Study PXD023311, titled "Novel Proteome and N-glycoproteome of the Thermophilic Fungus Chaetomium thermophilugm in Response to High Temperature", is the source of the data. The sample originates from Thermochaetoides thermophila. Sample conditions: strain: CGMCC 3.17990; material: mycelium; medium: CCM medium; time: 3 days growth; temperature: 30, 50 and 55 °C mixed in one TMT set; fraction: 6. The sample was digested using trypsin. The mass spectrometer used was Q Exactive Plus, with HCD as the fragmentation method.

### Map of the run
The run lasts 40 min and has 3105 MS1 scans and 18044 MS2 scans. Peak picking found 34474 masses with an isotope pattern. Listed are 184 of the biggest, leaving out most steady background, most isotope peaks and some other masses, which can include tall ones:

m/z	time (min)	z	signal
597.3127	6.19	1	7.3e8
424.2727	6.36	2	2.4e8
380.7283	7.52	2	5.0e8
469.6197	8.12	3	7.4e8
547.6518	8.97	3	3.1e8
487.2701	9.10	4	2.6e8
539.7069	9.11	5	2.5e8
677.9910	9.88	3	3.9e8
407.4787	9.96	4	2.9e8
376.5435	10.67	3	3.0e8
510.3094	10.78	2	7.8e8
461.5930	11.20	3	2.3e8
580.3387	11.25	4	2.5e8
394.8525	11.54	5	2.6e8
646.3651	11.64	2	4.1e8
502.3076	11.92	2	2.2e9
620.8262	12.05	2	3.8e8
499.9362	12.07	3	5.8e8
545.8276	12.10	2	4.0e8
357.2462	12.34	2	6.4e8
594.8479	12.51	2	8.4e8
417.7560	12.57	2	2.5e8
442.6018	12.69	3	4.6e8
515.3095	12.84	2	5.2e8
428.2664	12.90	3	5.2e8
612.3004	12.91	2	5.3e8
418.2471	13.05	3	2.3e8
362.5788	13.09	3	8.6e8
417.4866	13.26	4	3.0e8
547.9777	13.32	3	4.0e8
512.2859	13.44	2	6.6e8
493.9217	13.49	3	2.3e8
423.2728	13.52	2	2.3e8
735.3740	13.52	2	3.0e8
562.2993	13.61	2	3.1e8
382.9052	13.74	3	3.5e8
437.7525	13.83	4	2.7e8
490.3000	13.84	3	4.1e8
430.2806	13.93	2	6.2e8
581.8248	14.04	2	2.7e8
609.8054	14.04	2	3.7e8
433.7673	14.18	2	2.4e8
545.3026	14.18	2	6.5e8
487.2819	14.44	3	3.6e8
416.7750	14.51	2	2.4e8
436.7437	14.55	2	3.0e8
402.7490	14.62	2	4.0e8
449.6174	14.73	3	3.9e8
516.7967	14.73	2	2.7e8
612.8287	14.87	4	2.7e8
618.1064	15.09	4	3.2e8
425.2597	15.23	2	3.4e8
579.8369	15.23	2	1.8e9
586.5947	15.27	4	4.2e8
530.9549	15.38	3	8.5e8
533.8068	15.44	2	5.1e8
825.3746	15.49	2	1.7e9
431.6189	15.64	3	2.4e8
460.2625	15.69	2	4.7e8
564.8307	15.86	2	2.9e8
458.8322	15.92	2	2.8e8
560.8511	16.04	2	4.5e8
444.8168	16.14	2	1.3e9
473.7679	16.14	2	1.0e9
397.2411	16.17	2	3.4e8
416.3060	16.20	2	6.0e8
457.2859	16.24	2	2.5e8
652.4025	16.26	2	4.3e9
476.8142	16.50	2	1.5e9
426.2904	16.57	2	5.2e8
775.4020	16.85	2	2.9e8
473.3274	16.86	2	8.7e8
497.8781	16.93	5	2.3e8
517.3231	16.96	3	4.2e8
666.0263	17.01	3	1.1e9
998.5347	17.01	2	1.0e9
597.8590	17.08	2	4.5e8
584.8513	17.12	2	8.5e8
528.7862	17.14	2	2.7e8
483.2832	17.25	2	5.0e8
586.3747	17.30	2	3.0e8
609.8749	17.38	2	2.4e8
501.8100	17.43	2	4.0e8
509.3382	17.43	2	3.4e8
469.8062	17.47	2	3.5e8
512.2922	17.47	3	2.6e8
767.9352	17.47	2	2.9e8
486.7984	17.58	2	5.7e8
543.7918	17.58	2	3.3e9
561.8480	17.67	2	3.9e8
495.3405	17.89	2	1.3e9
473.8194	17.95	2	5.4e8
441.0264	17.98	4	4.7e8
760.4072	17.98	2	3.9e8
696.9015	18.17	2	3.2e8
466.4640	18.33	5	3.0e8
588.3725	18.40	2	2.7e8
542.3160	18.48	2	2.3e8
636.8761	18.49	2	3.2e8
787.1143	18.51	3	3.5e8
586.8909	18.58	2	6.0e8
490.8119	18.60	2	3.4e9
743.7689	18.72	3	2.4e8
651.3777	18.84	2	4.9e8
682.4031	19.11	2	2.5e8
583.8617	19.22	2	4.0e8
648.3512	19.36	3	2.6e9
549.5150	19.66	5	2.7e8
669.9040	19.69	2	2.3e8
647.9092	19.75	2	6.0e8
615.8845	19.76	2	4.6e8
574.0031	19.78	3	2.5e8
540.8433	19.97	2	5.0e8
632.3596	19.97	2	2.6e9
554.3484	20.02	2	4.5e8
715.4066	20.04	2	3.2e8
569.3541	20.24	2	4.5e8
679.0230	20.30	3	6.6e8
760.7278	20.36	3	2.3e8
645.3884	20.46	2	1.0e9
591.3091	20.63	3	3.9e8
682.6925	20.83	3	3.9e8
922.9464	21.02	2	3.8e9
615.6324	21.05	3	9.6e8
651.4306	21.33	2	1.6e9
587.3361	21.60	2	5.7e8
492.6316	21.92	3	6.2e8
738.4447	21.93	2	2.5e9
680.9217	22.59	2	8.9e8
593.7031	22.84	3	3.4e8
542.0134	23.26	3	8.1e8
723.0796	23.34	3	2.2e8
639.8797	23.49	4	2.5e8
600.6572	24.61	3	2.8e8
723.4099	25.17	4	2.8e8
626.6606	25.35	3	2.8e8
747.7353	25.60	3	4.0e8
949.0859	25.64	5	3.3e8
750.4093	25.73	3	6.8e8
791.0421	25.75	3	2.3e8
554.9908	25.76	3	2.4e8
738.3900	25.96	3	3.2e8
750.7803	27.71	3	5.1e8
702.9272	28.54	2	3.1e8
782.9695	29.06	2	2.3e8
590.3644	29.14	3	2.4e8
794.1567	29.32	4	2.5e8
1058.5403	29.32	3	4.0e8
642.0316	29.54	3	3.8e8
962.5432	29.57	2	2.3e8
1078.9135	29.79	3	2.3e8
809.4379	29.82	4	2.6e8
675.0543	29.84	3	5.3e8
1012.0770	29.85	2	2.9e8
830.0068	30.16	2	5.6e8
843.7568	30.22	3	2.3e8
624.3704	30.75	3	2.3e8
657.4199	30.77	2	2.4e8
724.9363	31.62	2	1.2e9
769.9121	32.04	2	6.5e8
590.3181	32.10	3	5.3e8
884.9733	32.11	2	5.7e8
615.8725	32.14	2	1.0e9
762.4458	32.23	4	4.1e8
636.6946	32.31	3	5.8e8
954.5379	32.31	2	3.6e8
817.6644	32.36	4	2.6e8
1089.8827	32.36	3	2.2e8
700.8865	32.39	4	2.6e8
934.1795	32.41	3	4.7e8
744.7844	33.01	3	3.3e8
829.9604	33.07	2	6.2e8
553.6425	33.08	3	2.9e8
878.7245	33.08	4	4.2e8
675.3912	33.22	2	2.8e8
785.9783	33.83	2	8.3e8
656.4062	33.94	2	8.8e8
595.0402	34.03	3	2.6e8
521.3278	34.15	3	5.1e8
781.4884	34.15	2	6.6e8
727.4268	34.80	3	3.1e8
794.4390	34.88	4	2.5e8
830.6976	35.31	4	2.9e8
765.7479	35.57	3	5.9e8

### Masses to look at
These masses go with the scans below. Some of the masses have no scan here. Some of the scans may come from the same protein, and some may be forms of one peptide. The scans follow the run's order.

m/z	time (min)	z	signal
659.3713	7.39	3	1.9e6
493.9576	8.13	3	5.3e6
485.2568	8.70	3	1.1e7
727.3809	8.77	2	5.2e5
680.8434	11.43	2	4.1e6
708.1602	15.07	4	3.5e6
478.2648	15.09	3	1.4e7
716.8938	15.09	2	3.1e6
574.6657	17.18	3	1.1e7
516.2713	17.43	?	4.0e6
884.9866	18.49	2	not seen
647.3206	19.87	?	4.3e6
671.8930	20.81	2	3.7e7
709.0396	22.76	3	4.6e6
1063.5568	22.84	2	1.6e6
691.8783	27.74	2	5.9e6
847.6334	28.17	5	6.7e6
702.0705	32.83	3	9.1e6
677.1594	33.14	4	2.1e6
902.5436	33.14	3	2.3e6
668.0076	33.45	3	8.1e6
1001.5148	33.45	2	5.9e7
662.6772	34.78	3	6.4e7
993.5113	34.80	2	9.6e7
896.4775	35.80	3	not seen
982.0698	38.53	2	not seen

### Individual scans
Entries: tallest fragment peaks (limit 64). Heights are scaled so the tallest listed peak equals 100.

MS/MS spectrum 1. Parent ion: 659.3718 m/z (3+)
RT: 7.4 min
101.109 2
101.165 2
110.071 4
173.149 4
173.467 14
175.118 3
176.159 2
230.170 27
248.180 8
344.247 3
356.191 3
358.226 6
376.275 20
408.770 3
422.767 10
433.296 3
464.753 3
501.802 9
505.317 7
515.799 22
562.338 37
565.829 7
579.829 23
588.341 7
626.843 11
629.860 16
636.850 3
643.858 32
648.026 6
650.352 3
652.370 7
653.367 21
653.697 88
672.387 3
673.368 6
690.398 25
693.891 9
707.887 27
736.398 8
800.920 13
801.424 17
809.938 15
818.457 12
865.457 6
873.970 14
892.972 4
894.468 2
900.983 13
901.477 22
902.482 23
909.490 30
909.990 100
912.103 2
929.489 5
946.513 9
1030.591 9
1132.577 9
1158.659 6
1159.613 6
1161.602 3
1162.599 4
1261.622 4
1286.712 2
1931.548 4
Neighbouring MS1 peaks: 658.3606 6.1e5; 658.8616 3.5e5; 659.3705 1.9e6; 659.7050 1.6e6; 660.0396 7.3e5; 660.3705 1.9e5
Labelled peaks: 230.170 [tag ion], 358.226 [b1], 376.275 [y1], 422.767 [b3++], 464.753 [y6-H2O++], 505.317 [y2], 515.799 [b5++], 562.338 [y3], 579.829 [b6++], 643.858 [b7++], 653.367 [precursor-H2O+++], 653.697 [precursor-NH3+++], 672.387 [y4-H2O], 673.368 [y4-NH3], 690.398 [y4], 707.887 [b8++], 736.398 [b9++], 800.920 [b10++], 801.424 [y5-NH3], 809.938 [y10++], 818.457 [y5], 929.489 [y6-NH3], 946.513 [y6], 1030.591 [b5], 1132.577 [y8], 1158.659 [b6], 1261.622 [y9], 1286.712 [b7]
Likeliest peptide: [+229.1629]-QK[+229.1629]EGEQQQGEK[+229.1629]
Est. probability: 0.99
From: UDENN domain-containing protein (CTHT_0039100, G0S3W3, Chaetomium thermophilum)

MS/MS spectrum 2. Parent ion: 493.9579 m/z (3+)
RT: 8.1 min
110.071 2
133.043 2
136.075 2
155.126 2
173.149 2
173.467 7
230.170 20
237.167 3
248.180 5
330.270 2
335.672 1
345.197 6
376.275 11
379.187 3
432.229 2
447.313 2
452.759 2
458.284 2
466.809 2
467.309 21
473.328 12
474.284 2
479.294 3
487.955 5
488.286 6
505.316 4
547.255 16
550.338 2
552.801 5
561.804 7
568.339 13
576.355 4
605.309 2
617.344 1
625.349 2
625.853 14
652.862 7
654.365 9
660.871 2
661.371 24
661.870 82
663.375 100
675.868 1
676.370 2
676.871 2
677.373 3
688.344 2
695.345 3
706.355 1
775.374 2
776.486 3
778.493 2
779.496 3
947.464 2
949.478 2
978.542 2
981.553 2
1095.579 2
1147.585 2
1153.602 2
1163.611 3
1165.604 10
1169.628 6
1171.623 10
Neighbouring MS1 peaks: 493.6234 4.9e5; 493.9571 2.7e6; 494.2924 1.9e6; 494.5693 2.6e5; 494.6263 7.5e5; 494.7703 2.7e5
Labelled peaks: 230.170 [tag ion], 345.197 [b1], 376.275 [y1], 432.229 [b2], 452.759 [b4++], 467.309 [y4++], 487.955 [precursor-H2O+++], 488.286 [precursor-H2O+++ iso1], 505.316 [y2], 547.255 [b3], 552.801 [b6++], 568.339 [y6++], 576.355 [y3]
Likeliest peptide: [+229.1629]-DSDK[+229.1629]AEK[+229.1629]
Est. probability: 0.99
From: 60S ribosomal protein L38-like protein (CTHT_0065470, G0SG89, Chaetomium thermophilum)

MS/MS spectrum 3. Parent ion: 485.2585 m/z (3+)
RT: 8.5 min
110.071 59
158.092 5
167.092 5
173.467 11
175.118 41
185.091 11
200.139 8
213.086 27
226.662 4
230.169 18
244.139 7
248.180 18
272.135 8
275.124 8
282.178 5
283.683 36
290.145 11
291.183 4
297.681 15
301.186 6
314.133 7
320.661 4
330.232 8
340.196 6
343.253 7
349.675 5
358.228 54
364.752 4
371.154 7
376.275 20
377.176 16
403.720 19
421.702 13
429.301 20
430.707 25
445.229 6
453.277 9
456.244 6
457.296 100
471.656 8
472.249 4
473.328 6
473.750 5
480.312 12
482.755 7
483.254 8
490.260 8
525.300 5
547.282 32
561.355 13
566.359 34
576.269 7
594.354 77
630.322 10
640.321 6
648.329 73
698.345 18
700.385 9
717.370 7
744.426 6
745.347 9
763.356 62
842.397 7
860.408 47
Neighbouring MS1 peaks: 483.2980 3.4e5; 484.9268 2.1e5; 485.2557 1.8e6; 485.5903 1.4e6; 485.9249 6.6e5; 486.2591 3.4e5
Labelled peaks: 110.071 [Imm-H], 158.092 [y1-NH3], 175.118 [y1], 185.091 [PD-CO internal], 213.086 [PD internal], 230.169 [tag ion], 272.135 [y2-H2O], 290.145 [y2], 297.681 [b3++], 314.133 [PDT internal], 330.232 [a1], 358.228 [b1], 371.154 [PDTG internal], 377.176 [y3], 403.720 [b5++], 421.702 [y8-H2O++], 429.301 [a2], 430.707 [y8++], 457.296 [b2], 472.249 [y4-H2O], 473.750 [b7-H2O++], 482.755 [b7++], 483.254 [b7++ iso1], 490.260 [y4], 547.282 [y5], 566.359 [a3], 594.354 [b3], 630.322 [y6-H2O], 640.321 [b10++], 648.329 [y6], 745.347 [y7-H2O], 763.356 [y7], 842.397 [y8-H2O], 860.408 [y8]
Likeliest peptide: [+229.1629]-QVHPDTGISN[+0.9840]R
Est. probability: 0.98
From: Histone H2B (CTHT_0048210, G0SAY2, Chaetomium thermophilum)

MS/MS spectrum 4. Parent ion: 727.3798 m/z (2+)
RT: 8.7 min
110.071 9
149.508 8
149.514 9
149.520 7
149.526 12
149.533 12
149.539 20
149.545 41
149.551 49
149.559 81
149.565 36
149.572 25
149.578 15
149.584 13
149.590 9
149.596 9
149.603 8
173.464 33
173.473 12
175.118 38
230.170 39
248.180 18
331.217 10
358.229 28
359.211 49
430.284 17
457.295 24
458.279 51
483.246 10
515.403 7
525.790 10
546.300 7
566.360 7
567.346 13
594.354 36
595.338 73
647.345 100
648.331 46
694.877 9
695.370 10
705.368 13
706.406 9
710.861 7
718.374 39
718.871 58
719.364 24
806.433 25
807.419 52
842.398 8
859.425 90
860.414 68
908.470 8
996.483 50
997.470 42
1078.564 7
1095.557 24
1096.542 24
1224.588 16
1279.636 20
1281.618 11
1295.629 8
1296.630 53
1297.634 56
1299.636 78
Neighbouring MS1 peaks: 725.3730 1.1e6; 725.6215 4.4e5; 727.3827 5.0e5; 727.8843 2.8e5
Labelled peaks: 110.071 [Imm-H], 175.118 [y1], 230.170 [tag ion], 331.217 [a1], 359.211 [b1], 430.284 [a2], 458.279 [b2], 483.246 [b7++], 546.300 [y5], 567.346 [a3], 595.338 [b3], 647.345 [y6], 718.374 [precursor-H2O++], 718.871 [precursor-NH3++], 807.419 [b5], 842.398 [y8-NH3], 859.425 [y8], 908.470 [b6], 996.483 [y9], 1078.564 [b8], 1095.557 [y10], 1279.636 [b10]
Likeliest peptide: [+229.1629]-Q[+0.9840]VHPDTGISNR
Est. probability: 0.95
From: Histone H2B (CTHT_0048210, G0SAY2, Chaetomium thermophilum)

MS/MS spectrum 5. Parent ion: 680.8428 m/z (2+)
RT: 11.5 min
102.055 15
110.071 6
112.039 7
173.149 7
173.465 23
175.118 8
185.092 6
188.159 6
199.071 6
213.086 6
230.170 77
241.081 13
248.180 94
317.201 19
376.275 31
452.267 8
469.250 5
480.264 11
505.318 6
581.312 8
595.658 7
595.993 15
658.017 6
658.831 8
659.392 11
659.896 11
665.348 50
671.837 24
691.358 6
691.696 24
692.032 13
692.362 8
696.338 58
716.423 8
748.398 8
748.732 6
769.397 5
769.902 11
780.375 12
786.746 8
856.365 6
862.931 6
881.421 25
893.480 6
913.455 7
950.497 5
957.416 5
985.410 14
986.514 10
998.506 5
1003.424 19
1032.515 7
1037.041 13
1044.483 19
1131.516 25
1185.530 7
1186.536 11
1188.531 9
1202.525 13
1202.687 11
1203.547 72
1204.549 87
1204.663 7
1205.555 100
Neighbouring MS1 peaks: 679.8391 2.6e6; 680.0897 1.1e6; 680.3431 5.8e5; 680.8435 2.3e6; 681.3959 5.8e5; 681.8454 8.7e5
Labelled peaks: 102.055 [Imm-E], 230.170 [tag ion], 317.201 [b1], 376.275 [y1], 452.267 [a2], 480.264 [b2], 505.318 [y2], 581.312 [b3], 665.348 [y3], 671.837 [precursor-H2O++], 696.338 [b4], 780.375 [y4], 856.365 [b5], 881.421 [y5], 957.416 [a6], 985.410 [b6], 1044.483 [y6]
Likeliest peptide: [+229.1629]-SYTDC[+57.0215]EK[+229.1629]
Est. probability: 0.99
From: DNA-directed RNA polymerase subunit beta (CTHT_0045510, G0S9E0, Chaetomium thermophilum)

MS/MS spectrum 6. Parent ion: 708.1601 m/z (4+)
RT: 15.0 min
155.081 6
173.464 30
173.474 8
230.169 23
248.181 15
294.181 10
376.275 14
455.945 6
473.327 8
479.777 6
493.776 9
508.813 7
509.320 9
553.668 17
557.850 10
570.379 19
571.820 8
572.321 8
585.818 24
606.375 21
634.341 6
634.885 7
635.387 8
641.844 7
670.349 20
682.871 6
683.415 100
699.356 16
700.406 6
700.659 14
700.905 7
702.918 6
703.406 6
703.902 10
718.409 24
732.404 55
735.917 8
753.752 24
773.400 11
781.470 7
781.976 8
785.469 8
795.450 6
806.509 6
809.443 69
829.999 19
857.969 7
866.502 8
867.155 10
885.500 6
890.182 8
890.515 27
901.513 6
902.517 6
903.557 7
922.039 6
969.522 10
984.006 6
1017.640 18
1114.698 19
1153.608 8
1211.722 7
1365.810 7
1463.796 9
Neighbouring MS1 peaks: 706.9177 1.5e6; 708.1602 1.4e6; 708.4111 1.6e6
Labelled peaks: 155.081 [PG internal], 230.169 [tag ion], 294.181 [PVP internal], 376.275 [y1], 455.945 [y11+++], 473.327 [y2], 493.776 [b7++], 509.320 [y7++], 553.668 [y14+++], 557.850 [y8++], 570.379 [y3], 585.818 [b9++], 606.375 [y9++], 634.341 [b10++], 634.885 [y10++], 635.387 [y10++ iso1], 682.871 [b11++], 683.415 [y11++], 703.406 [precursor-H2O++++], 732.404 [b12++], 753.752 [b20+++], 773.400 [b5-NH3], 781.470 [y13++], 781.976 [y13++ iso1], 806.509 [y5-NH3], 809.443 [b14++], 829.999 [y14++], 857.969 [b15++], 903.557 [y6-NH3], 922.039 [y16++], 969.522 [b7-NH3], 1017.640 [y7], 1114.698 [y8], 1153.608 [b9-NH3], 1365.810 [y11], 1463.796 [b12]
Likeliest peptide: [+229.1629]-SESTRPVPSPPVPGPPPPPRPPK[+229.1629] at M+1
Est. probability: 0.99
From: Putative wiskott-aldrich syndrome protein (CTHT_0012580, G0S173, Chaetomium thermophilum)

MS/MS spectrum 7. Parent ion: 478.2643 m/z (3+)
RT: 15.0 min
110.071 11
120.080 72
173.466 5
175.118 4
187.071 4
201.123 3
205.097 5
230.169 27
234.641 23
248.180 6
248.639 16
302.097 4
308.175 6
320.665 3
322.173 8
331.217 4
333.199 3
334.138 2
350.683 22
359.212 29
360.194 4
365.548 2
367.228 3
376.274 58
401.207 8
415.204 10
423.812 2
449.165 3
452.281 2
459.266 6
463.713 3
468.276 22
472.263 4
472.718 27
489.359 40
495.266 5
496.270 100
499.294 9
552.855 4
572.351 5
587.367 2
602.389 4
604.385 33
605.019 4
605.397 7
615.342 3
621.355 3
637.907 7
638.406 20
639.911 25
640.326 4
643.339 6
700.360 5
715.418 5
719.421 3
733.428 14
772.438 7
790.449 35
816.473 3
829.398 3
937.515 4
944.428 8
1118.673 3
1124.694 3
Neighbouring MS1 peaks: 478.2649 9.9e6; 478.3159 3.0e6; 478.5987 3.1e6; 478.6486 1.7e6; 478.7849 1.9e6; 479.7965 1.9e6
Labelled peaks: 110.071 [Imm-H], 120.080 [Imm-F], 187.071 [GE internal], 205.097 [FG internal], 230.169 [tag ion], 248.639 [b2++], 302.097 [GED internal], 322.173 [b3++], 331.217 [a1], 334.138 [FGE internal], 350.683 [b4++], 359.212 [b1], 376.274 [y1], 415.204 [b5++], 449.165 [FGED internal], 463.713 [b6-H2O++], 468.276 [a2], 472.263 [precursor-H2O+++], 472.718 [b6++], 489.359 [y2], 496.270 [b2], 604.385 [y3], 615.342 [a3], 643.339 [b3], 700.360 [b4], 715.418 [y4-H2O], 733.428 [y4], 772.438 [y5-H2O], 790.449 [y5], 829.398 [b5], 937.515 [y6], 944.428 [b6]
Likeliest peptide: [+229.1629]-EHFGEDLK[+229.1629]
Est. probability: 0.99
From: Putative wiskott-aldrich syndrome protein (CTHT_0012580, G0S173, Chaetomium thermophilum)

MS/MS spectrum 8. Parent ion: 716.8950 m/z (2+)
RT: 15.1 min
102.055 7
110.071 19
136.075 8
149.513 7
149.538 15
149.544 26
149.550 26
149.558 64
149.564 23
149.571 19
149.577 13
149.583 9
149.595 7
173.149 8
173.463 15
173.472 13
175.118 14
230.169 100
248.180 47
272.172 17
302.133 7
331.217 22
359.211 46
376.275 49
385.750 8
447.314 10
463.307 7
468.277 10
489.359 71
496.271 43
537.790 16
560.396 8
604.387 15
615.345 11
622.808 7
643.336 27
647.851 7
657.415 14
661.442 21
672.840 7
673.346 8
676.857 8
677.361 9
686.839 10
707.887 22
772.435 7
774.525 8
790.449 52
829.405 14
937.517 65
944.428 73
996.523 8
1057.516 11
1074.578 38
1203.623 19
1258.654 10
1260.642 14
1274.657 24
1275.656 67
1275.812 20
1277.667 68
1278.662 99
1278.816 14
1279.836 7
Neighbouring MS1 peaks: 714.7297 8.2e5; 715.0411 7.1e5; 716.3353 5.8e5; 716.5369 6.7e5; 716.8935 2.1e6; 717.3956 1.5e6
The same neutral mass as scan 7, in a different charge state and at about the same time. The peaks in common include that scan's b3, b5, b6, y1, y2, y3, y5 and y6.
Labelled peaks: 102.055 [Imm-E], 110.071 [Imm-H], 230.169 [tag ion], 331.217 [a1], 359.211 [b1], 376.275 [y1], 468.277 [a2], 489.359 [y2], 496.271 [b2], 537.790 [y7++], 604.387 [y3], 615.345 [a3], 643.336 [b3], 707.887 [precursor-H2O++], 772.435 [y5-H2O], 790.449 [y5], 829.405 [b5], 937.517 [y6], 944.428 [b6], 1057.516 [b7], 1074.578 [y7]
Likeliest peptide: [+229.1629]-EHFGEDLK[+229.1629]
Est. probability: 0.99
From: Putative wiskott-aldrich syndrome protein (CTHT_0012580, G0S173, Chaetomium thermophilum)

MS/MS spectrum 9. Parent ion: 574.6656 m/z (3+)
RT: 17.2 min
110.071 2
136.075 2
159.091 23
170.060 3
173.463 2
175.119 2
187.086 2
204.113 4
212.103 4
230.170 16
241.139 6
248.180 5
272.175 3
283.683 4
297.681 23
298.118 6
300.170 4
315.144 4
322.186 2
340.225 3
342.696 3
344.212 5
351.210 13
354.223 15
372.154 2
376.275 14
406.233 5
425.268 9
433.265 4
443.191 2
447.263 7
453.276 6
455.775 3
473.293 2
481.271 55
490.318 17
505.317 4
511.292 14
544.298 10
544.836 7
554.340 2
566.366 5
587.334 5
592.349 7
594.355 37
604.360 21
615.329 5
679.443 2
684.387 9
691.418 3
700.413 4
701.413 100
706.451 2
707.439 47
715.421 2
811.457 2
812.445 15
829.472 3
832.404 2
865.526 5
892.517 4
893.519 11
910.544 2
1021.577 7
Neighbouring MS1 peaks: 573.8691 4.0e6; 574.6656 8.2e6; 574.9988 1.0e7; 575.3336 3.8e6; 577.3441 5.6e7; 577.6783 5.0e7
Labelled peaks: 110.071 [Imm-H], 159.091 [Imm-W], 212.103 [PN internal], 230.170 [tag ion], 241.139 [b2++], 272.175 [LW-CO internal], 297.681 [b3++], 300.170 [LW internal], 315.144 [WQ internal], 342.696 [y4-NH3++], 344.212 [b1], 351.210 [y4++], 354.223 [b4++], 376.275 [y1], 447.263 [b5++], 453.276 [a2], 473.293 [y2-NH3], 481.271 [b2], 490.318 [y2], 511.292 [b6++], 566.366 [a3], 587.334 [y3-NH3], 594.355 [b3], 604.360 [y3], 679.443 [a4], 684.387 [y4-NH3], 701.413 [y4], 707.439 [b4], 812.445 [y5-NH3], 829.472 [y5], 865.526 [a5], 893.519 [b5], 1021.577 [b6]
Likeliest peptide: [+229.1629]-NHILWQPNNK[+229.1629]
Est. probability: 0.99
From: Ribosomal protein bL31m N-terminal domain-containing protein (CTHT_0068300, G0SH12, Chaetomium thermophilum)

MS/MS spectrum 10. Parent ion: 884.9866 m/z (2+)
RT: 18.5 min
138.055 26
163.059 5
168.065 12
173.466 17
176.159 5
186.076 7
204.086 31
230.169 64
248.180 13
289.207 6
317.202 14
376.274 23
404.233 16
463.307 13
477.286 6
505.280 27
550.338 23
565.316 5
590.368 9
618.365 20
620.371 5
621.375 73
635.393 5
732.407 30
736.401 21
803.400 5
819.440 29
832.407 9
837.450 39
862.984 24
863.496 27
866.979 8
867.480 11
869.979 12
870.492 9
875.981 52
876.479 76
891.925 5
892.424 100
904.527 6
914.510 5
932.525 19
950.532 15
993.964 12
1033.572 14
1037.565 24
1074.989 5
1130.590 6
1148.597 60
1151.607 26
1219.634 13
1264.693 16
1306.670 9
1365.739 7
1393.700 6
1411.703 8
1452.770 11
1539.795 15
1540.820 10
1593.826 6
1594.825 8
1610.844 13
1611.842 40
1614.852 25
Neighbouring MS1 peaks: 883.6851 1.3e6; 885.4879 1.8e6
Labelled peaks: 230.169 [tag ion], 289.207 [a1], 317.202 [b1], 376.274 [y1], 404.233 [b2], 463.307 [y2], 477.286 [a3], 505.280 [b3], 550.338 [y3], 590.368 [a4], 618.365 [b4], 621.375 [y4], 732.407 [b5], 736.401 [y5], 819.440 [b6], 837.450 [y6], 875.981 [precursor-H2O++], 876.479 [precursor-NH3++], 904.527 [a7], 914.510 [b7-H2O], 932.525 [b7], 950.532 [y7], 1033.572 [b8], 1037.565 [y8], 1130.590 [b9-H2O], 1148.597 [b9], 1151.607 [y9], 1219.634 [b10], 1264.693 [y10], 1306.670 [b11], 1365.739 [y11], 1393.700 [b12], 1452.770 [y12]
Likeliest peptide: [+229.1629]-SSTLNSLTDASSK[+229.1629]
Est. probability: 0.99
From: Putative GTP-binding protein (CTHT_0052700, G0SDR3, Chaetomium thermophilum)

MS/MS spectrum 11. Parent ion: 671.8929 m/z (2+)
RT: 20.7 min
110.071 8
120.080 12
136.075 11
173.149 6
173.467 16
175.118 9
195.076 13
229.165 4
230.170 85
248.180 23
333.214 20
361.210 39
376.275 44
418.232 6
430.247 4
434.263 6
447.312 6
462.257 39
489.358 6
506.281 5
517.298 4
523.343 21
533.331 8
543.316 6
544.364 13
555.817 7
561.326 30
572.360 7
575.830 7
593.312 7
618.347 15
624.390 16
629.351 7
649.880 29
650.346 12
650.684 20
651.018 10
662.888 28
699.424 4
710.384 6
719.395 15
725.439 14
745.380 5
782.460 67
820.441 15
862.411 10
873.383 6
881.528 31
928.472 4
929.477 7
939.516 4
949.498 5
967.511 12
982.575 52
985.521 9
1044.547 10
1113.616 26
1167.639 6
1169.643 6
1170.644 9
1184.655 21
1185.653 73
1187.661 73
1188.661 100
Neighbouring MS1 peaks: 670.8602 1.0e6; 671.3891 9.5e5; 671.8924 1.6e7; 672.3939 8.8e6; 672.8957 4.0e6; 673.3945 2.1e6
Labelled peaks: 120.080 [Imm-F], 230.170 [tag ion], 333.214 [a1], 361.210 [b1], 376.275 [y1], 434.263 [a2], 462.257 [b2], 523.343 [y2], 533.331 [a3], 543.316 [b3-H2O], 561.326 [b3], 618.347 [b4], 624.390 [y3], 662.888 [precursor-H2O++], 719.395 [b5], 725.439 [y4], 782.460 [y5], 820.441 [b6], 881.528 [y6], 939.516 [a7], 949.498 [b7-H2O], 967.511 [b7], 982.575 [y7]
Likeliest peptide: [+229.1629]-MTVGTTFK[+229.1629]
Est. probability: 0.99
From: Putative mitochondrial carrier protein (CTHT_0008520, G0S028, Chaetomium thermophilum)

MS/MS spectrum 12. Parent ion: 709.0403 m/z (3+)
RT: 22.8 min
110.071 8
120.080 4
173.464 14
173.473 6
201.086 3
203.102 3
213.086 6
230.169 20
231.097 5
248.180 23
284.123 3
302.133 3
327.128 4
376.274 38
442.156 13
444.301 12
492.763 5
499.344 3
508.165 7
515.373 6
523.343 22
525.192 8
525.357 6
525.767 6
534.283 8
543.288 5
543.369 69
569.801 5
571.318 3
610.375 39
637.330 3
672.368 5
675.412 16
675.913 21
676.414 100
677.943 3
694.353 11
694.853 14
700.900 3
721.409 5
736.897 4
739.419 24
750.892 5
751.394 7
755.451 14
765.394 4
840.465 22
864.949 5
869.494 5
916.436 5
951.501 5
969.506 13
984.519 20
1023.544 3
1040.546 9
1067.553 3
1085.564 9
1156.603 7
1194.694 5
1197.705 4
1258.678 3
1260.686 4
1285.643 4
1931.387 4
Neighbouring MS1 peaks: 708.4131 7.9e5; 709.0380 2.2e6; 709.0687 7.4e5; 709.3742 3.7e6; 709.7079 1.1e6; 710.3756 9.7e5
Labelled peaks: 120.080 [Imm-F], 201.086 [AE internal], 203.102 [ET-CO internal], 213.086 [PD internal], 230.169 [tag ion], 231.097 [ET internal], 284.123 [TAE-H2O internal], 302.133 [TAE internal], 327.128 [PDN internal], 376.274 [y1], 442.156 [PDND internal], 444.301 [b2], 515.373 [a3], 523.343 [y2], 525.357 [b3-H2O], 543.369 [b3], 610.375 [y3], 721.409 [y4-H2O], 739.419 [y4], 755.451 [b5], 840.465 [y5], 869.494 [b6], 951.501 [y6-H2O], 969.506 [y6], 984.519 [b7], 1040.546 [y7], 1067.553 [b8-H2O], 1085.564 [b8], 1156.603 [b9], 1285.643 [b10]
Likeliest peptide: [+229.1629]-LTVPDNDTAETESFK[+229.1629]
Est. probability: 0.99
From: UDENN domain-containing protein (CTHT_0039100, G0S3W3, Chaetomium thermophilum)

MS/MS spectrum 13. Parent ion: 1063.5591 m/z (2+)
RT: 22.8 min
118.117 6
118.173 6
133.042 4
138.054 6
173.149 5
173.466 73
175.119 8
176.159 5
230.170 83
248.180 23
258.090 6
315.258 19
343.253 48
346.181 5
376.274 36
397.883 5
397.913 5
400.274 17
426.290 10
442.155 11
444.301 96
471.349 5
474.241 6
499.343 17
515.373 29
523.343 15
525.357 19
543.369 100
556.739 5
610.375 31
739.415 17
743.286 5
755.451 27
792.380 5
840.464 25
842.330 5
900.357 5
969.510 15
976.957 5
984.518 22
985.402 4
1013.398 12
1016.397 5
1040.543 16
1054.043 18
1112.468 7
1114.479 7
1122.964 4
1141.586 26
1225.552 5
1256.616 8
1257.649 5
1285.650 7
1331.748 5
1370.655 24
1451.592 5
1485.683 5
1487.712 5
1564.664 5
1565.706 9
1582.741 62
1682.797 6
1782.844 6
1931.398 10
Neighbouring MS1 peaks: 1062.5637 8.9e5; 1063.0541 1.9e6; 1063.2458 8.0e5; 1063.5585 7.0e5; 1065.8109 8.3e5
Labelled peaks: 230.170 [tag ion], 315.258 [a1], 343.253 [b1], 376.274 [y1], 426.290 [b2-H2O], 442.155 [PDND internal], 444.301 [b2], 515.373 [a3], 523.343 [y2], 525.357 [b3-H2O], 543.369 [b3], 610.375 [y3], 739.415 [y4], 755.451 [b5], 840.464 [y5], 969.510 [y6], 984.518 [b7], 1040.543 [y7], 1054.043 [precursor-H2O++], 1141.586 [y8], 1256.616 [y9], 1257.649 [a10], 1285.650 [b10], 1370.655 [y10], 1485.683 [y11], 1565.706 [y12-NH3], 1582.741 [y12], 1782.844 [y14]
Likeliest peptide: [+229.1629]-LTVPDNDTAETESFK[+229.1629] at M+1
Est. probability: 0.99
From: UDENN domain-containing protein (CTHT_0039100, G0S3W3, Chaetomium thermophilum)

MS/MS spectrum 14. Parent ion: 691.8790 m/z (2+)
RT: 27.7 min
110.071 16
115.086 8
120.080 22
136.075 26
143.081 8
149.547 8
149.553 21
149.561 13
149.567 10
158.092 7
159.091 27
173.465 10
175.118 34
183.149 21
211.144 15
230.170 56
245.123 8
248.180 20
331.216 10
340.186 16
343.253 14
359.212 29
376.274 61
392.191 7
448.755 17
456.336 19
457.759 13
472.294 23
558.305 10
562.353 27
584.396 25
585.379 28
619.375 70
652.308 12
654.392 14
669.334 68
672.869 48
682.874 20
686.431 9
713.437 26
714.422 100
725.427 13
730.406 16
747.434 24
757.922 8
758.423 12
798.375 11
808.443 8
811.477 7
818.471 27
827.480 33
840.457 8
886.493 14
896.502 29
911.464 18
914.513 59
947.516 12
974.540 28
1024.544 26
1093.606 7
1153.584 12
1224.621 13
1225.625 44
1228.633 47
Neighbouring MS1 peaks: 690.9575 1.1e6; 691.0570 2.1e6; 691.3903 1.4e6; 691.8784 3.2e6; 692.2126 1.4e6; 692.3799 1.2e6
Labelled peaks: 120.080 [Imm-F], 136.075 [Imm-Y], 158.092 [y1-NH3], 175.118 [y1], 230.170 [tag ion], 245.123 [y2-NH3], 331.216 [a1], 340.186 [LEP internal], 359.212 [b1], 392.191 [y3-NH3], 472.294 [b2], 585.379 [b3], 652.308 [y5-NH3], 669.334 [y5], 682.874 [precursor-H2O++], 686.431 [a4], 714.422 [b4], 798.375 [y6], 811.477 [b5], 911.464 [y7], 974.540 [b6], 1024.544 [y8]
Likeliest peptide: [+229.1629]-ELLEPYFSR
Est. probability: 0.99
From: Transmembrane protein UsgS (CTHT_0048890, G0SB49, Chaetomium thermophilum)
Probably mixed in: [+229.1629]-ILQENSPLEAQGWK[+229.1629] (3+, m/z 691.06): 376.274 [y1], 456.336 [b2], 562.353 [y2], 584.396 [b3], 619.375 [y3], 713.437 [b4], 747.434 [y4], 818.471 [y5], 827.480 [b5], 914.513 [b6], 947.516 [y6]

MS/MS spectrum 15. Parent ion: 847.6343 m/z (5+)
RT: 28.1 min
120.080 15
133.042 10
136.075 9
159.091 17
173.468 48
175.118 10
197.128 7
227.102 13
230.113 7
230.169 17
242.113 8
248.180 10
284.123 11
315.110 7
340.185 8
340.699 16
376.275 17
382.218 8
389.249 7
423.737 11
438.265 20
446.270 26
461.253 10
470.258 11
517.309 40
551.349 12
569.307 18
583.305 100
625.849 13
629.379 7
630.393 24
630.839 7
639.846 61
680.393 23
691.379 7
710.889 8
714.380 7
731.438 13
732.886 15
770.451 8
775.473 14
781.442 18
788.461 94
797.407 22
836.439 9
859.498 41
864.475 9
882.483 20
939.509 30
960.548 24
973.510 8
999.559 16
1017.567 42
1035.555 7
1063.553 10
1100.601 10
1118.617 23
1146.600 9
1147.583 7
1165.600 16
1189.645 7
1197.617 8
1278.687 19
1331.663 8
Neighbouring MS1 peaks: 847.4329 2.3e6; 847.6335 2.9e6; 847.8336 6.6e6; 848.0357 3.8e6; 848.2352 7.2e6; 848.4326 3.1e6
Labelled peaks: no assignments
Likeliest peptide: no reliable match

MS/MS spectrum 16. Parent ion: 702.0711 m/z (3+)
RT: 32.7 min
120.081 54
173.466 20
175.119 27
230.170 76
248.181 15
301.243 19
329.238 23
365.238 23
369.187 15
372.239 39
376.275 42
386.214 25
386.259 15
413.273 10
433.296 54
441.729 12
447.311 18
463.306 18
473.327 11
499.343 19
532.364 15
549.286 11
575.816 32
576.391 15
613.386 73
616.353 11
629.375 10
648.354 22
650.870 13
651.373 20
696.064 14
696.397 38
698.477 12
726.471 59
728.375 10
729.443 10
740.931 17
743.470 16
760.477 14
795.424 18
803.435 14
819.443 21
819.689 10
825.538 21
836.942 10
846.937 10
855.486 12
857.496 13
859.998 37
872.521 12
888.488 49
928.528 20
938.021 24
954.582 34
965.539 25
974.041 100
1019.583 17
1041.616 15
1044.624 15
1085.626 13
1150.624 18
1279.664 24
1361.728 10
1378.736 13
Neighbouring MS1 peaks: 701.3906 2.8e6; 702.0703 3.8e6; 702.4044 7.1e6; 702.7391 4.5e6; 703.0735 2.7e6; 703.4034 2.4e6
Labelled peaks: 120.081 [Imm-F], 175.119 [y1], 230.170 [tag ion], 301.243 [a1], 329.238 [b1], 369.187 [y3-NH3], 372.239 [y4++], 386.214 [y3], 386.259 [b2], 499.343 [b3], 575.816 [y7++], 613.386 [b4], 696.064 [precursor-H2O+++], 696.397 [precursor-NH3+++], 698.477 [a5], 726.471 [b5], 743.470 [y4], 803.435 [y11++], 825.538 [b6], 855.486 [y5-NH3], 859.998 [b11++], 872.521 [y5], 888.488 [y13++], 954.582 [b7], 965.539 [b13++], 1019.583 [y6], 1085.626 [b8], 1150.624 [y7], 1279.664 [y8], 1361.728 [b10], 1378.736 [y9]
Likeliest peptide: [+229.1629]-VGINIVEMFEK[+229.1629]PNR
Est. probability: 0.99
From: DNA-directed RNA polymerase subunit beta (CTHT_0045510, G0S9E0, Chaetomium thermophilum)

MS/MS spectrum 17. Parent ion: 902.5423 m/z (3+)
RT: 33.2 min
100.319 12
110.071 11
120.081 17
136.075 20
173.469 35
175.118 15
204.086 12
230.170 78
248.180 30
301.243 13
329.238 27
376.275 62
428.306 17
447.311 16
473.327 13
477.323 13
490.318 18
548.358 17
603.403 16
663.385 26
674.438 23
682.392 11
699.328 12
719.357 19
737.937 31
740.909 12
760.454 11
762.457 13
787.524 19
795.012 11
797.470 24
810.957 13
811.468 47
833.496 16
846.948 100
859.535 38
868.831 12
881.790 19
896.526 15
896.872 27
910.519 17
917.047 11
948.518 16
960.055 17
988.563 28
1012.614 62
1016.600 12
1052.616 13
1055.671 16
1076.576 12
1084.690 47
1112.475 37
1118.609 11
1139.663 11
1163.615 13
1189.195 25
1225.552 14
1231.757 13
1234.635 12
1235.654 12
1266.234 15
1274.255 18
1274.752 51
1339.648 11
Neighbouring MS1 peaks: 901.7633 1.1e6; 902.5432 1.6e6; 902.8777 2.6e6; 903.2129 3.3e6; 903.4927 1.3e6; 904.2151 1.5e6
Labelled peaks: 120.081 [Imm-F], 230.170 [tag ion], 301.243 [a1], 329.238 [b1], 376.275 [y1], 428.306 [b2], 490.318 [y2], 603.403 [y3], 674.438 [y4], 737.937 [b9++], 760.454 [b5], 787.524 [y5], 795.012 [y10++], 811.468 [b10++], 859.535 [y11++], 896.872 [precursor-NH3+++], 910.519 [b12++], 917.047 [y12++], 960.055 [b13++], 988.563 [b7], 1016.600 [b14++], 1084.690 [y8], 1139.663 [y16++], 1189.195 [y17++], 1231.757 [y9]
Likeliest peptide: [+229.1629]-VVNAFIDEK[+229.1629]FPTVIALNK[+229.1629]
Est. probability: 0.99
From: Putative GTP-binding protein (CTHT_0052700, G0SDR3, Chaetomium thermophilum)

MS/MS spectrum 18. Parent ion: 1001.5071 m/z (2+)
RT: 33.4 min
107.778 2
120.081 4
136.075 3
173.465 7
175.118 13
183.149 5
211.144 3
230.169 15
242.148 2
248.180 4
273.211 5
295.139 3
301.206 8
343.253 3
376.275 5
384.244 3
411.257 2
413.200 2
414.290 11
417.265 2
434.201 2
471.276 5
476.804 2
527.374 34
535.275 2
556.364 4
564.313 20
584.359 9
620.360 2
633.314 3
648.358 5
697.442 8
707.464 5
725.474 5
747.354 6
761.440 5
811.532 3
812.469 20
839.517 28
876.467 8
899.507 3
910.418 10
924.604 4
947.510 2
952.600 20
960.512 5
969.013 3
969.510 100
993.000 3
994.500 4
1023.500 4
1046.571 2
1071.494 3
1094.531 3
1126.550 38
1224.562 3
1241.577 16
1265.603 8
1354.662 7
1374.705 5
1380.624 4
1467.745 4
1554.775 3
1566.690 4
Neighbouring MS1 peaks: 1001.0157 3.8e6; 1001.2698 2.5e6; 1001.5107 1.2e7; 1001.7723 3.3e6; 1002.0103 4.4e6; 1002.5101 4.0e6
Labelled peaks: 120.081 [Imm-F], 175.118 [y1], 230.169 [tag ion], 273.211 [a1], 301.206 [b1], 384.244 [b2-CH4SO], 434.201 [y3-NH3], 471.276 [b3-CH4SO], 535.275 [b3], 564.313 [y4], 584.359 [b4-CH4SO], 620.360 [a4], 648.358 [b4], 697.442 [b5-CH4SO], 761.440 [b5], 812.469 [b6-CH4SO], 876.467 [b6], 899.507 [b7-CH4SO], 969.510 [precursor-CH4SO++], 993.000 [precursor-NH3++], 1046.571 [b8-CH4SO], 1126.550 [y9], 1241.577 [y10], 1354.662 [y11], 1374.705 [b11-CH4SO], 1467.745 [y12], 1554.775 [y13]
Likeliest peptide: [+229.1629]-AM[+15.9949]SILN[+0.9840]SFVNDIFER
Est. probability: 0.99
From: Histone H2B (CTHT_0048210, G0SAY2, Chaetomium thermophilum)

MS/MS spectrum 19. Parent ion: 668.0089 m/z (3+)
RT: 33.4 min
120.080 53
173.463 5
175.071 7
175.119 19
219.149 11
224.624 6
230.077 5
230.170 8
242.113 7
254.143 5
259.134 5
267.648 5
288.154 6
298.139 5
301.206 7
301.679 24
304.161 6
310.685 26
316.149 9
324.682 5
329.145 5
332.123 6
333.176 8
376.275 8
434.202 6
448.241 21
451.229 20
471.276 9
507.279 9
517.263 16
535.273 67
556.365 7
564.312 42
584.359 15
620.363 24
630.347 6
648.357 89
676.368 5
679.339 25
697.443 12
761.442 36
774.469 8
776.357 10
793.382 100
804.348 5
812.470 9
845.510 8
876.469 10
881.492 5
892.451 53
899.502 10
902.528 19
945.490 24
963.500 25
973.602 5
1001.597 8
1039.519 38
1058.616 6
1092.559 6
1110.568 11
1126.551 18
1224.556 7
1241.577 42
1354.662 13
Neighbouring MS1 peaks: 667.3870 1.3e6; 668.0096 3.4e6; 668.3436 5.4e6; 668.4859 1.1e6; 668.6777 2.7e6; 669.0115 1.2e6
The same neutral mass as scan 18, at another charge and at about the same time. The peaks in common include that scan's b4, b5, b6, y1, y4, y9, y10 and y11.
Labelled peaks: 120.080 [Imm-F], 175.119 [y1], 230.077 [ND internal], 230.170 [tag ion], 298.139 [LN[+0.9840]S-H2O internal], 301.206 [b1], 304.161 [y2], 316.149 [LN[+0.9840]S internal], 329.145 [VND internal], 434.202 [y3-NH3], 448.241 [b2], 451.229 [y3], 471.276 [b3-CH4SO], 507.279 [a3], 517.263 [b3-H2O], 535.273 [b3], 564.312 [y4], 584.359 [b4-CH4SO], 620.363 [a4], 630.347 [b4-H2O], 648.357 [b4], 679.339 [y5], 697.443 [b5-CH4SO], 761.442 [b5], 776.357 [y6-NH3], 793.382 [y6], 812.470 [b6-CH4SO], 876.469 [b6], 892.451 [y7], 899.502 [b7-CH4SO], 945.490 [b7-H2O], 963.500 [b7], 1039.519 [y8], 1092.559 [b8-H2O], 1110.568 [b8], 1126.551 [y9], 1224.556 [y10-NH3], 1241.577 [y10], 1354.662 [y11]
Likeliest peptide: [+229.1629]-AM[+15.9949]SILN[+0.9840]SFVNDIFER
Est. probability: 0.99
From: Histone H2B (CTHT_0048210, G0SAY2, Chaetomium thermophilum)

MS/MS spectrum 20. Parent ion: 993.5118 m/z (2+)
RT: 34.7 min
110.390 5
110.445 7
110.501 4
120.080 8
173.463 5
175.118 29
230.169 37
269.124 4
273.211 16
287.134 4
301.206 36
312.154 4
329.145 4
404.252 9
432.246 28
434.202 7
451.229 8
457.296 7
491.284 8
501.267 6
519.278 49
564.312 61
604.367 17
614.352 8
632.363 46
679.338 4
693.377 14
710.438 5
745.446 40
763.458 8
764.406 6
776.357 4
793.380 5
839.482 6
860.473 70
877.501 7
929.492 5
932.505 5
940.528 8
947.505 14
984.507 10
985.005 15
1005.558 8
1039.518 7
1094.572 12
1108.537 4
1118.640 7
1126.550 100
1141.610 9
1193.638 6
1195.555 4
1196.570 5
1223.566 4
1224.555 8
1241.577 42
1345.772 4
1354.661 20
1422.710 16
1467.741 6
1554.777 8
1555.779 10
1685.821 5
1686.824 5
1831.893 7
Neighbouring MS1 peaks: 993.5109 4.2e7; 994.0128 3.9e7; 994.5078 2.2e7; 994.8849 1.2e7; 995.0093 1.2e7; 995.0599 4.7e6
Relative to scan 18, the neutral mass is about 15.99 Da lighter. Shared peaks include scan 18's b1, y1, y4, y9, y10, y11, y12 and y13. Shifted by that mass: scan 18's b3 to 519.278, b4 to 632.363, b5 to 745.446, b6 to 860.473.
Labelled peaks: 120.080 [Imm-F], 175.118 [y1], 230.169 [tag ion], 273.211 [a1], 287.134 [y2-NH3], 301.206 [b1], 329.145 [VND internal], 404.252 [a2], 432.246 [b2], 434.202 [y3-NH3], 451.229 [y3], 491.284 [a3], 501.267 [b3-H2O], 519.278 [b3], 564.312 [y4], 604.367 [a4], 614.352 [b4-H2O], 632.363 [b4], 679.338 [y5], 745.446 [b5], 776.357 [y6-NH3], 793.380 [y6], 860.473 [b6], 929.492 [b7-H2O], 947.505 [b7], 984.507 [precursor-H2O++], 985.005 [precursor-NH3++], 1039.518 [y8], 1094.572 [b8], 1108.537 [y9-H2O], 1126.550 [y9], 1193.638 [b9], 1223.566 [y10-H2O], 1224.555 [y10-NH3], 1241.577 [y10], 1354.661 [y11], 1422.710 [b11], 1467.741 [y12], 1554.777 [y13], 1555.779 [y13 iso1], 1685.821 [y14], 1686.824 [y14 iso1]
Likeliest peptide: [+229.1629]-AMSILN[+0.9840]SFVNDIFER
Est. probability: 0.99
From: Histone H2B (CTHT_0048210, G0SAY2, Chaetomium thermophilum)

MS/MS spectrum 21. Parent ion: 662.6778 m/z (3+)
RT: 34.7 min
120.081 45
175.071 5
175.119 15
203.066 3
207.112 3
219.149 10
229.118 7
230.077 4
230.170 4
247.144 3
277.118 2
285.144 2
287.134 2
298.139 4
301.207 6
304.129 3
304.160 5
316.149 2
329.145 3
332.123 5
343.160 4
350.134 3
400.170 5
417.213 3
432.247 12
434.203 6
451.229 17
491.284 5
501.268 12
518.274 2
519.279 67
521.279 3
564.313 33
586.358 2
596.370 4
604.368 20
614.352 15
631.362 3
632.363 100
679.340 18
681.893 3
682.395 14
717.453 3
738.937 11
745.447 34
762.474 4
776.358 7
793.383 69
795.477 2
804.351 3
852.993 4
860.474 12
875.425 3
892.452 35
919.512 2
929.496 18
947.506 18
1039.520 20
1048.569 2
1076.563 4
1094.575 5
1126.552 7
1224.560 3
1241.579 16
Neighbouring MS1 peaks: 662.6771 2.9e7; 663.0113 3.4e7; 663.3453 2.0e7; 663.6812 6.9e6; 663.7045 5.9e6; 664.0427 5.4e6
Same neutral mass as scan 20, at another charge and at about the same time. Shared peaks include that scan's y1, y3, y4, y5, y6, y8, y9 and y10.
Labelled peaks: 120.081 [Imm-F], 175.071 [N[+0.9840]S-CO internal], 175.119 [y1], 203.066 [N[+0.9840]S internal], 219.149 [FV-CO internal], 229.118 [LN[+0.9840] internal], 230.077 [ND internal], 230.170 [tag ion], 247.144 [FV internal], 277.118 [FE internal], 287.134 [y2-NH3], 298.139 [LN[+0.9840]S-H2O internal], 301.207 [b1], 304.160 [y2], 316.149 [LN[+0.9840]S internal], 329.145 [VND internal], 332.123 [N[+0.9840]SF-H2O internal], 343.160 [NDI internal], 350.134 [N[+0.9840]SF internal], 432.247 [b2], 434.203 [y3-NH3], 451.229 [y3], 491.284 [a3], 501.268 [b3-H2O], 519.279 [b3], 564.313 [y4], 604.368 [a4], 614.352 [b4-H2O], 632.363 [b4], 679.340 [y5], 717.453 [a5], 745.447 [b5], 776.358 [y6-NH3], 793.383 [y6], 860.474 [b6], 875.425 [y7-NH3], 892.452 [y7], 919.512 [a7], 929.496 [b7-H2O], 947.506 [b7], 1039.520 [y8], 1076.563 [b8-H2O], 1094.575 [b8], 1126.552 [y9], 1224.560 [y10-NH3], 1241.579 [y10]
Likeliest peptide: [+229.1629]-AMSILN[+0.9840]SFVNDIFER
Est. probability: 0.99
From: Histone H2B (CTHT_0048210, G0SAY2, Chaetomium thermophilum)

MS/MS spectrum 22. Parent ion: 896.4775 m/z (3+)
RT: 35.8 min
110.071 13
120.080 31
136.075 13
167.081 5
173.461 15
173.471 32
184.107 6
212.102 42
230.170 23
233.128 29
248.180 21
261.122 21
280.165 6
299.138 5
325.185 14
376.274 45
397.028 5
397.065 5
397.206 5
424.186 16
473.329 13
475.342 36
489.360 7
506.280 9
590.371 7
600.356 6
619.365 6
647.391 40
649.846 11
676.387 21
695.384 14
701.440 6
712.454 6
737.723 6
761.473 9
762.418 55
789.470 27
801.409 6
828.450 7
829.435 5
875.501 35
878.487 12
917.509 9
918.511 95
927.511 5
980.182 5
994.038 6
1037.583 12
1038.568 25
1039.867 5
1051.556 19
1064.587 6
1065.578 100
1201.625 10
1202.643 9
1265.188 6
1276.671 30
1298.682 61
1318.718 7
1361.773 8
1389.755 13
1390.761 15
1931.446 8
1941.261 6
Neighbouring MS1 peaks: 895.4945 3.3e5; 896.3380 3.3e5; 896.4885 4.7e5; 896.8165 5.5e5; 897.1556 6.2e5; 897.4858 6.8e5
Labelled peaks: 120.080 [Imm-F], 136.075 [Imm-Y], 184.107 [PN-CO internal], 212.102 [PN internal], 230.170 [tag ion], 233.128 [PY-CO internal], 261.122 [PY internal], 325.185 [PNL internal], 376.274 [y1], 424.186 [PYY internal], 475.342 [y2], 506.280 [b2], 590.371 [y3], 619.365 [b3], 647.391 [y4], 649.846 [y9++], 676.387 [b4], 761.473 [a5], 762.418 [y5], 789.470 [b5], 875.501 [y6], 918.511 [b6], 1037.583 [a7], 1038.568 [y7], 1065.578 [b7], 1201.625 [y8], 1276.671 [b9], 1298.682 [y9], 1389.755 [b10], 1390.761 [b10 iso1]
Likeliest peptide: [+229.1629]-FELGLEFPNLPYYIDGDVK[+229.1629]
Est. probability: 0.90
From: Glutathione S-transferase class-mu 26 kDa isozyme (P08515, Schistosoma japonicum)

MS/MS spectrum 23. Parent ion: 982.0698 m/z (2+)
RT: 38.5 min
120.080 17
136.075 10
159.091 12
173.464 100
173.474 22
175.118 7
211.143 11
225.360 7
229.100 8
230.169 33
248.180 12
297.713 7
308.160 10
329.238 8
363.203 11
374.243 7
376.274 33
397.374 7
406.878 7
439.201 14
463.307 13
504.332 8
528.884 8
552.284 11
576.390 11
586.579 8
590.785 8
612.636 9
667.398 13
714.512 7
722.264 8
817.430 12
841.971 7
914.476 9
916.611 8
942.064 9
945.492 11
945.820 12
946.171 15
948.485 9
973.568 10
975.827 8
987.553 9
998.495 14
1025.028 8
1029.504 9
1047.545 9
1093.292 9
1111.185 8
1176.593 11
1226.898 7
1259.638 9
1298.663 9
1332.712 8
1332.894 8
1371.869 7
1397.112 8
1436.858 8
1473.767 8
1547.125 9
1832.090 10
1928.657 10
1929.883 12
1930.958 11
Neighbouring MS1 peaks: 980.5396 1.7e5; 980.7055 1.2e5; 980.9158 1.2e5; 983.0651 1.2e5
Labelled peaks: 230.169 [tag ion], 376.274 [y1], 463.307 [y2], 576.390 [y3], 817.430 [b5], 916.611 [y6], 948.485 [b6], 973.568 [precursor-NH3++], 1047.545 [b7]
Likeliest peptide: [+229.1629]-DMLLDMVQVIISK[+229.1629]
Est. probability: 0.85
From: Importin N-terminal domain-containing protein (CTHT_0058700, G0SCX4, Chaetomium thermophilum)

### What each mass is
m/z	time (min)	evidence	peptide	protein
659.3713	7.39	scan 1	[+229.1629]-QK[+229.1629]EGEQQQGEK[+229.1629]	UDENN domain-containing protein (G0S3W3)
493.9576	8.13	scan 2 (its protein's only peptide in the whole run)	[+229.1629]-DSDK[+229.1629]AEK[+229.1629]	60S ribosomal protein L38-like protein (G0SG89) (rests on one peptide)
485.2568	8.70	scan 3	[+229.1629]-QVHPDTGISN[+0.9840]R	Histone H2B (G0SAY2)
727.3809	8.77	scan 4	[+229.1629]-Q[+0.9840]VHPDTGISNR	Histone H2B (G0SAY2)
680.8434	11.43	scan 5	[+229.1629]-SYTDC[+57.0215]EK[+229.1629]	DNA-directed RNA polymerase subunit beta (G0S9E0)
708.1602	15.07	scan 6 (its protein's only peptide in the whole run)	[+229.1629]-SESTRPVPSPPVPGPPPPPRPPK[+229.1629] at M+1	Putative wiskott-aldrich syndrome protein (G0S173) (rests on one peptide)
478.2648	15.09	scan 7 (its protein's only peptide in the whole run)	[+229.1629]-EHFGEDLK[+229.1629]	Putative wiskott-aldrich syndrome protein (G0S173) (rests on one peptide)
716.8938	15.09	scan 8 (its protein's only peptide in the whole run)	[+229.1629]-EHFGEDLK[+229.1629]	Putative wiskott-aldrich syndrome protein (G0S173) (rests on one peptide)
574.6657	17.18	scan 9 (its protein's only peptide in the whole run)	[+229.1629]-NHILWQPNNK[+229.1629]	Ribosomal protein bL31m N-terminal domain-containing protein (G0SH12) (rests on one peptide)
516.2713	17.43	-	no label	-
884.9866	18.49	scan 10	[+229.1629]-SSTLNSLTDASSK[+229.1629]	Putative GTP-binding protein (G0SDR3)
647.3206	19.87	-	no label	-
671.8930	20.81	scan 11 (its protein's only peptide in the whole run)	[+229.1629]-MTVGTTFK[+229.1629]	Putative mitochondrial carrier protein (G0S028) (rests on one peptide)
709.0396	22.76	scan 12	[+229.1629]-LTVPDNDTAETESFK[+229.1629]	UDENN domain-containing protein (G0S3W3)
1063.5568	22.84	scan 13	[+229.1629]-LTVPDNDTAETESFK[+229.1629] at M+1	UDENN domain-containing protein (G0S3W3)
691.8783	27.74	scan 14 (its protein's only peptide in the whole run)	[+229.1629]-ELLEPYFSR	Transmembrane protein UsgS (G0SB49) (rests on one peptide)
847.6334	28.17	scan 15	no label	-
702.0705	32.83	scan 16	[+229.1629]-VGINIVEMFEK[+229.1629]PNR	DNA-directed RNA polymerase subunit beta (G0S9E0)
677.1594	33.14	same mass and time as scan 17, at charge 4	[+229.1629]-VVNAFIDEK[+229.1629]FPTVIALNK[+229.1629]	Putative GTP-binding protein (G0SDR3)
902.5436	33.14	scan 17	[+229.1629]-VVNAFIDEK[+229.1629]FPTVIALNK[+229.1629]	Putative GTP-binding protein (G0SDR3)
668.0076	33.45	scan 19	[+229.1629]-AM[+15.9949]SILN[+0.9840]SFVNDIFER	Histone H2B (G0SAY2)
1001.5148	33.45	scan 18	[+229.1629]-AM[+15.9949]SILN[+0.9840]SFVNDIFER	Histone H2B (G0SAY2)
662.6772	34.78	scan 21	[+229.1629]-AMSILN[+0.9840]SFVNDIFER	Histone H2B (G0SAY2)
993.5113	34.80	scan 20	[+229.1629]-AMSILN[+0.9840]SFVNDIFER	Histone H2B (G0SAY2)
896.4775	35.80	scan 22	[+229.1629]-FELGLEFPNLPYYIDGDVK[+229.1629]	Glutathione S-transferase class-mu 26 kDa isozyme (P08515)
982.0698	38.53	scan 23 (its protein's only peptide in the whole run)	[+229.1629]-DMLLDMVQVIISK[+229.1629]	Importin N-terminal domain-containing protein (G0SCX4) (rests on one peptide)

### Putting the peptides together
- Scans 1, 12 and 13: 2 peptides of UDENN domain-containing protein (CTHT_0039100, G0S3W3, Chaetomium thermophilum). These scans cover residues 541-551 and 747-761 of its 818 residues.
- Scans 3, 4, 18, 19, 20 and 21: 2 peptides of Histone H2B (CTHT_0048210, G0SAY2, Chaetomium thermophilum). These scans cover residues 61-86 of its 140 residues.
- Scans 5 and 16: 2 peptides of DNA-directed RNA polymerase subunit beta (CTHT_0045510, G0S9E0, Chaetomium thermophilum). These scans cover residues 918-924 and 926-939 of its 1286 residues.
- Scans 6, 7 and 8: 2 peptides of Putative wiskott-aldrich syndrome protein (CTHT_0012580, G0S173, Chaetomium thermophilum). These scans cover residues 215-222 and 344-366 of its 568 residues.
- Scans 10 and 17: 2 peptides of Putative GTP-binding protein (CTHT_0052700, G0SDR3, Chaetomium thermophilum). These scans cover residues 18-30 and 212-229 of its 417 residues.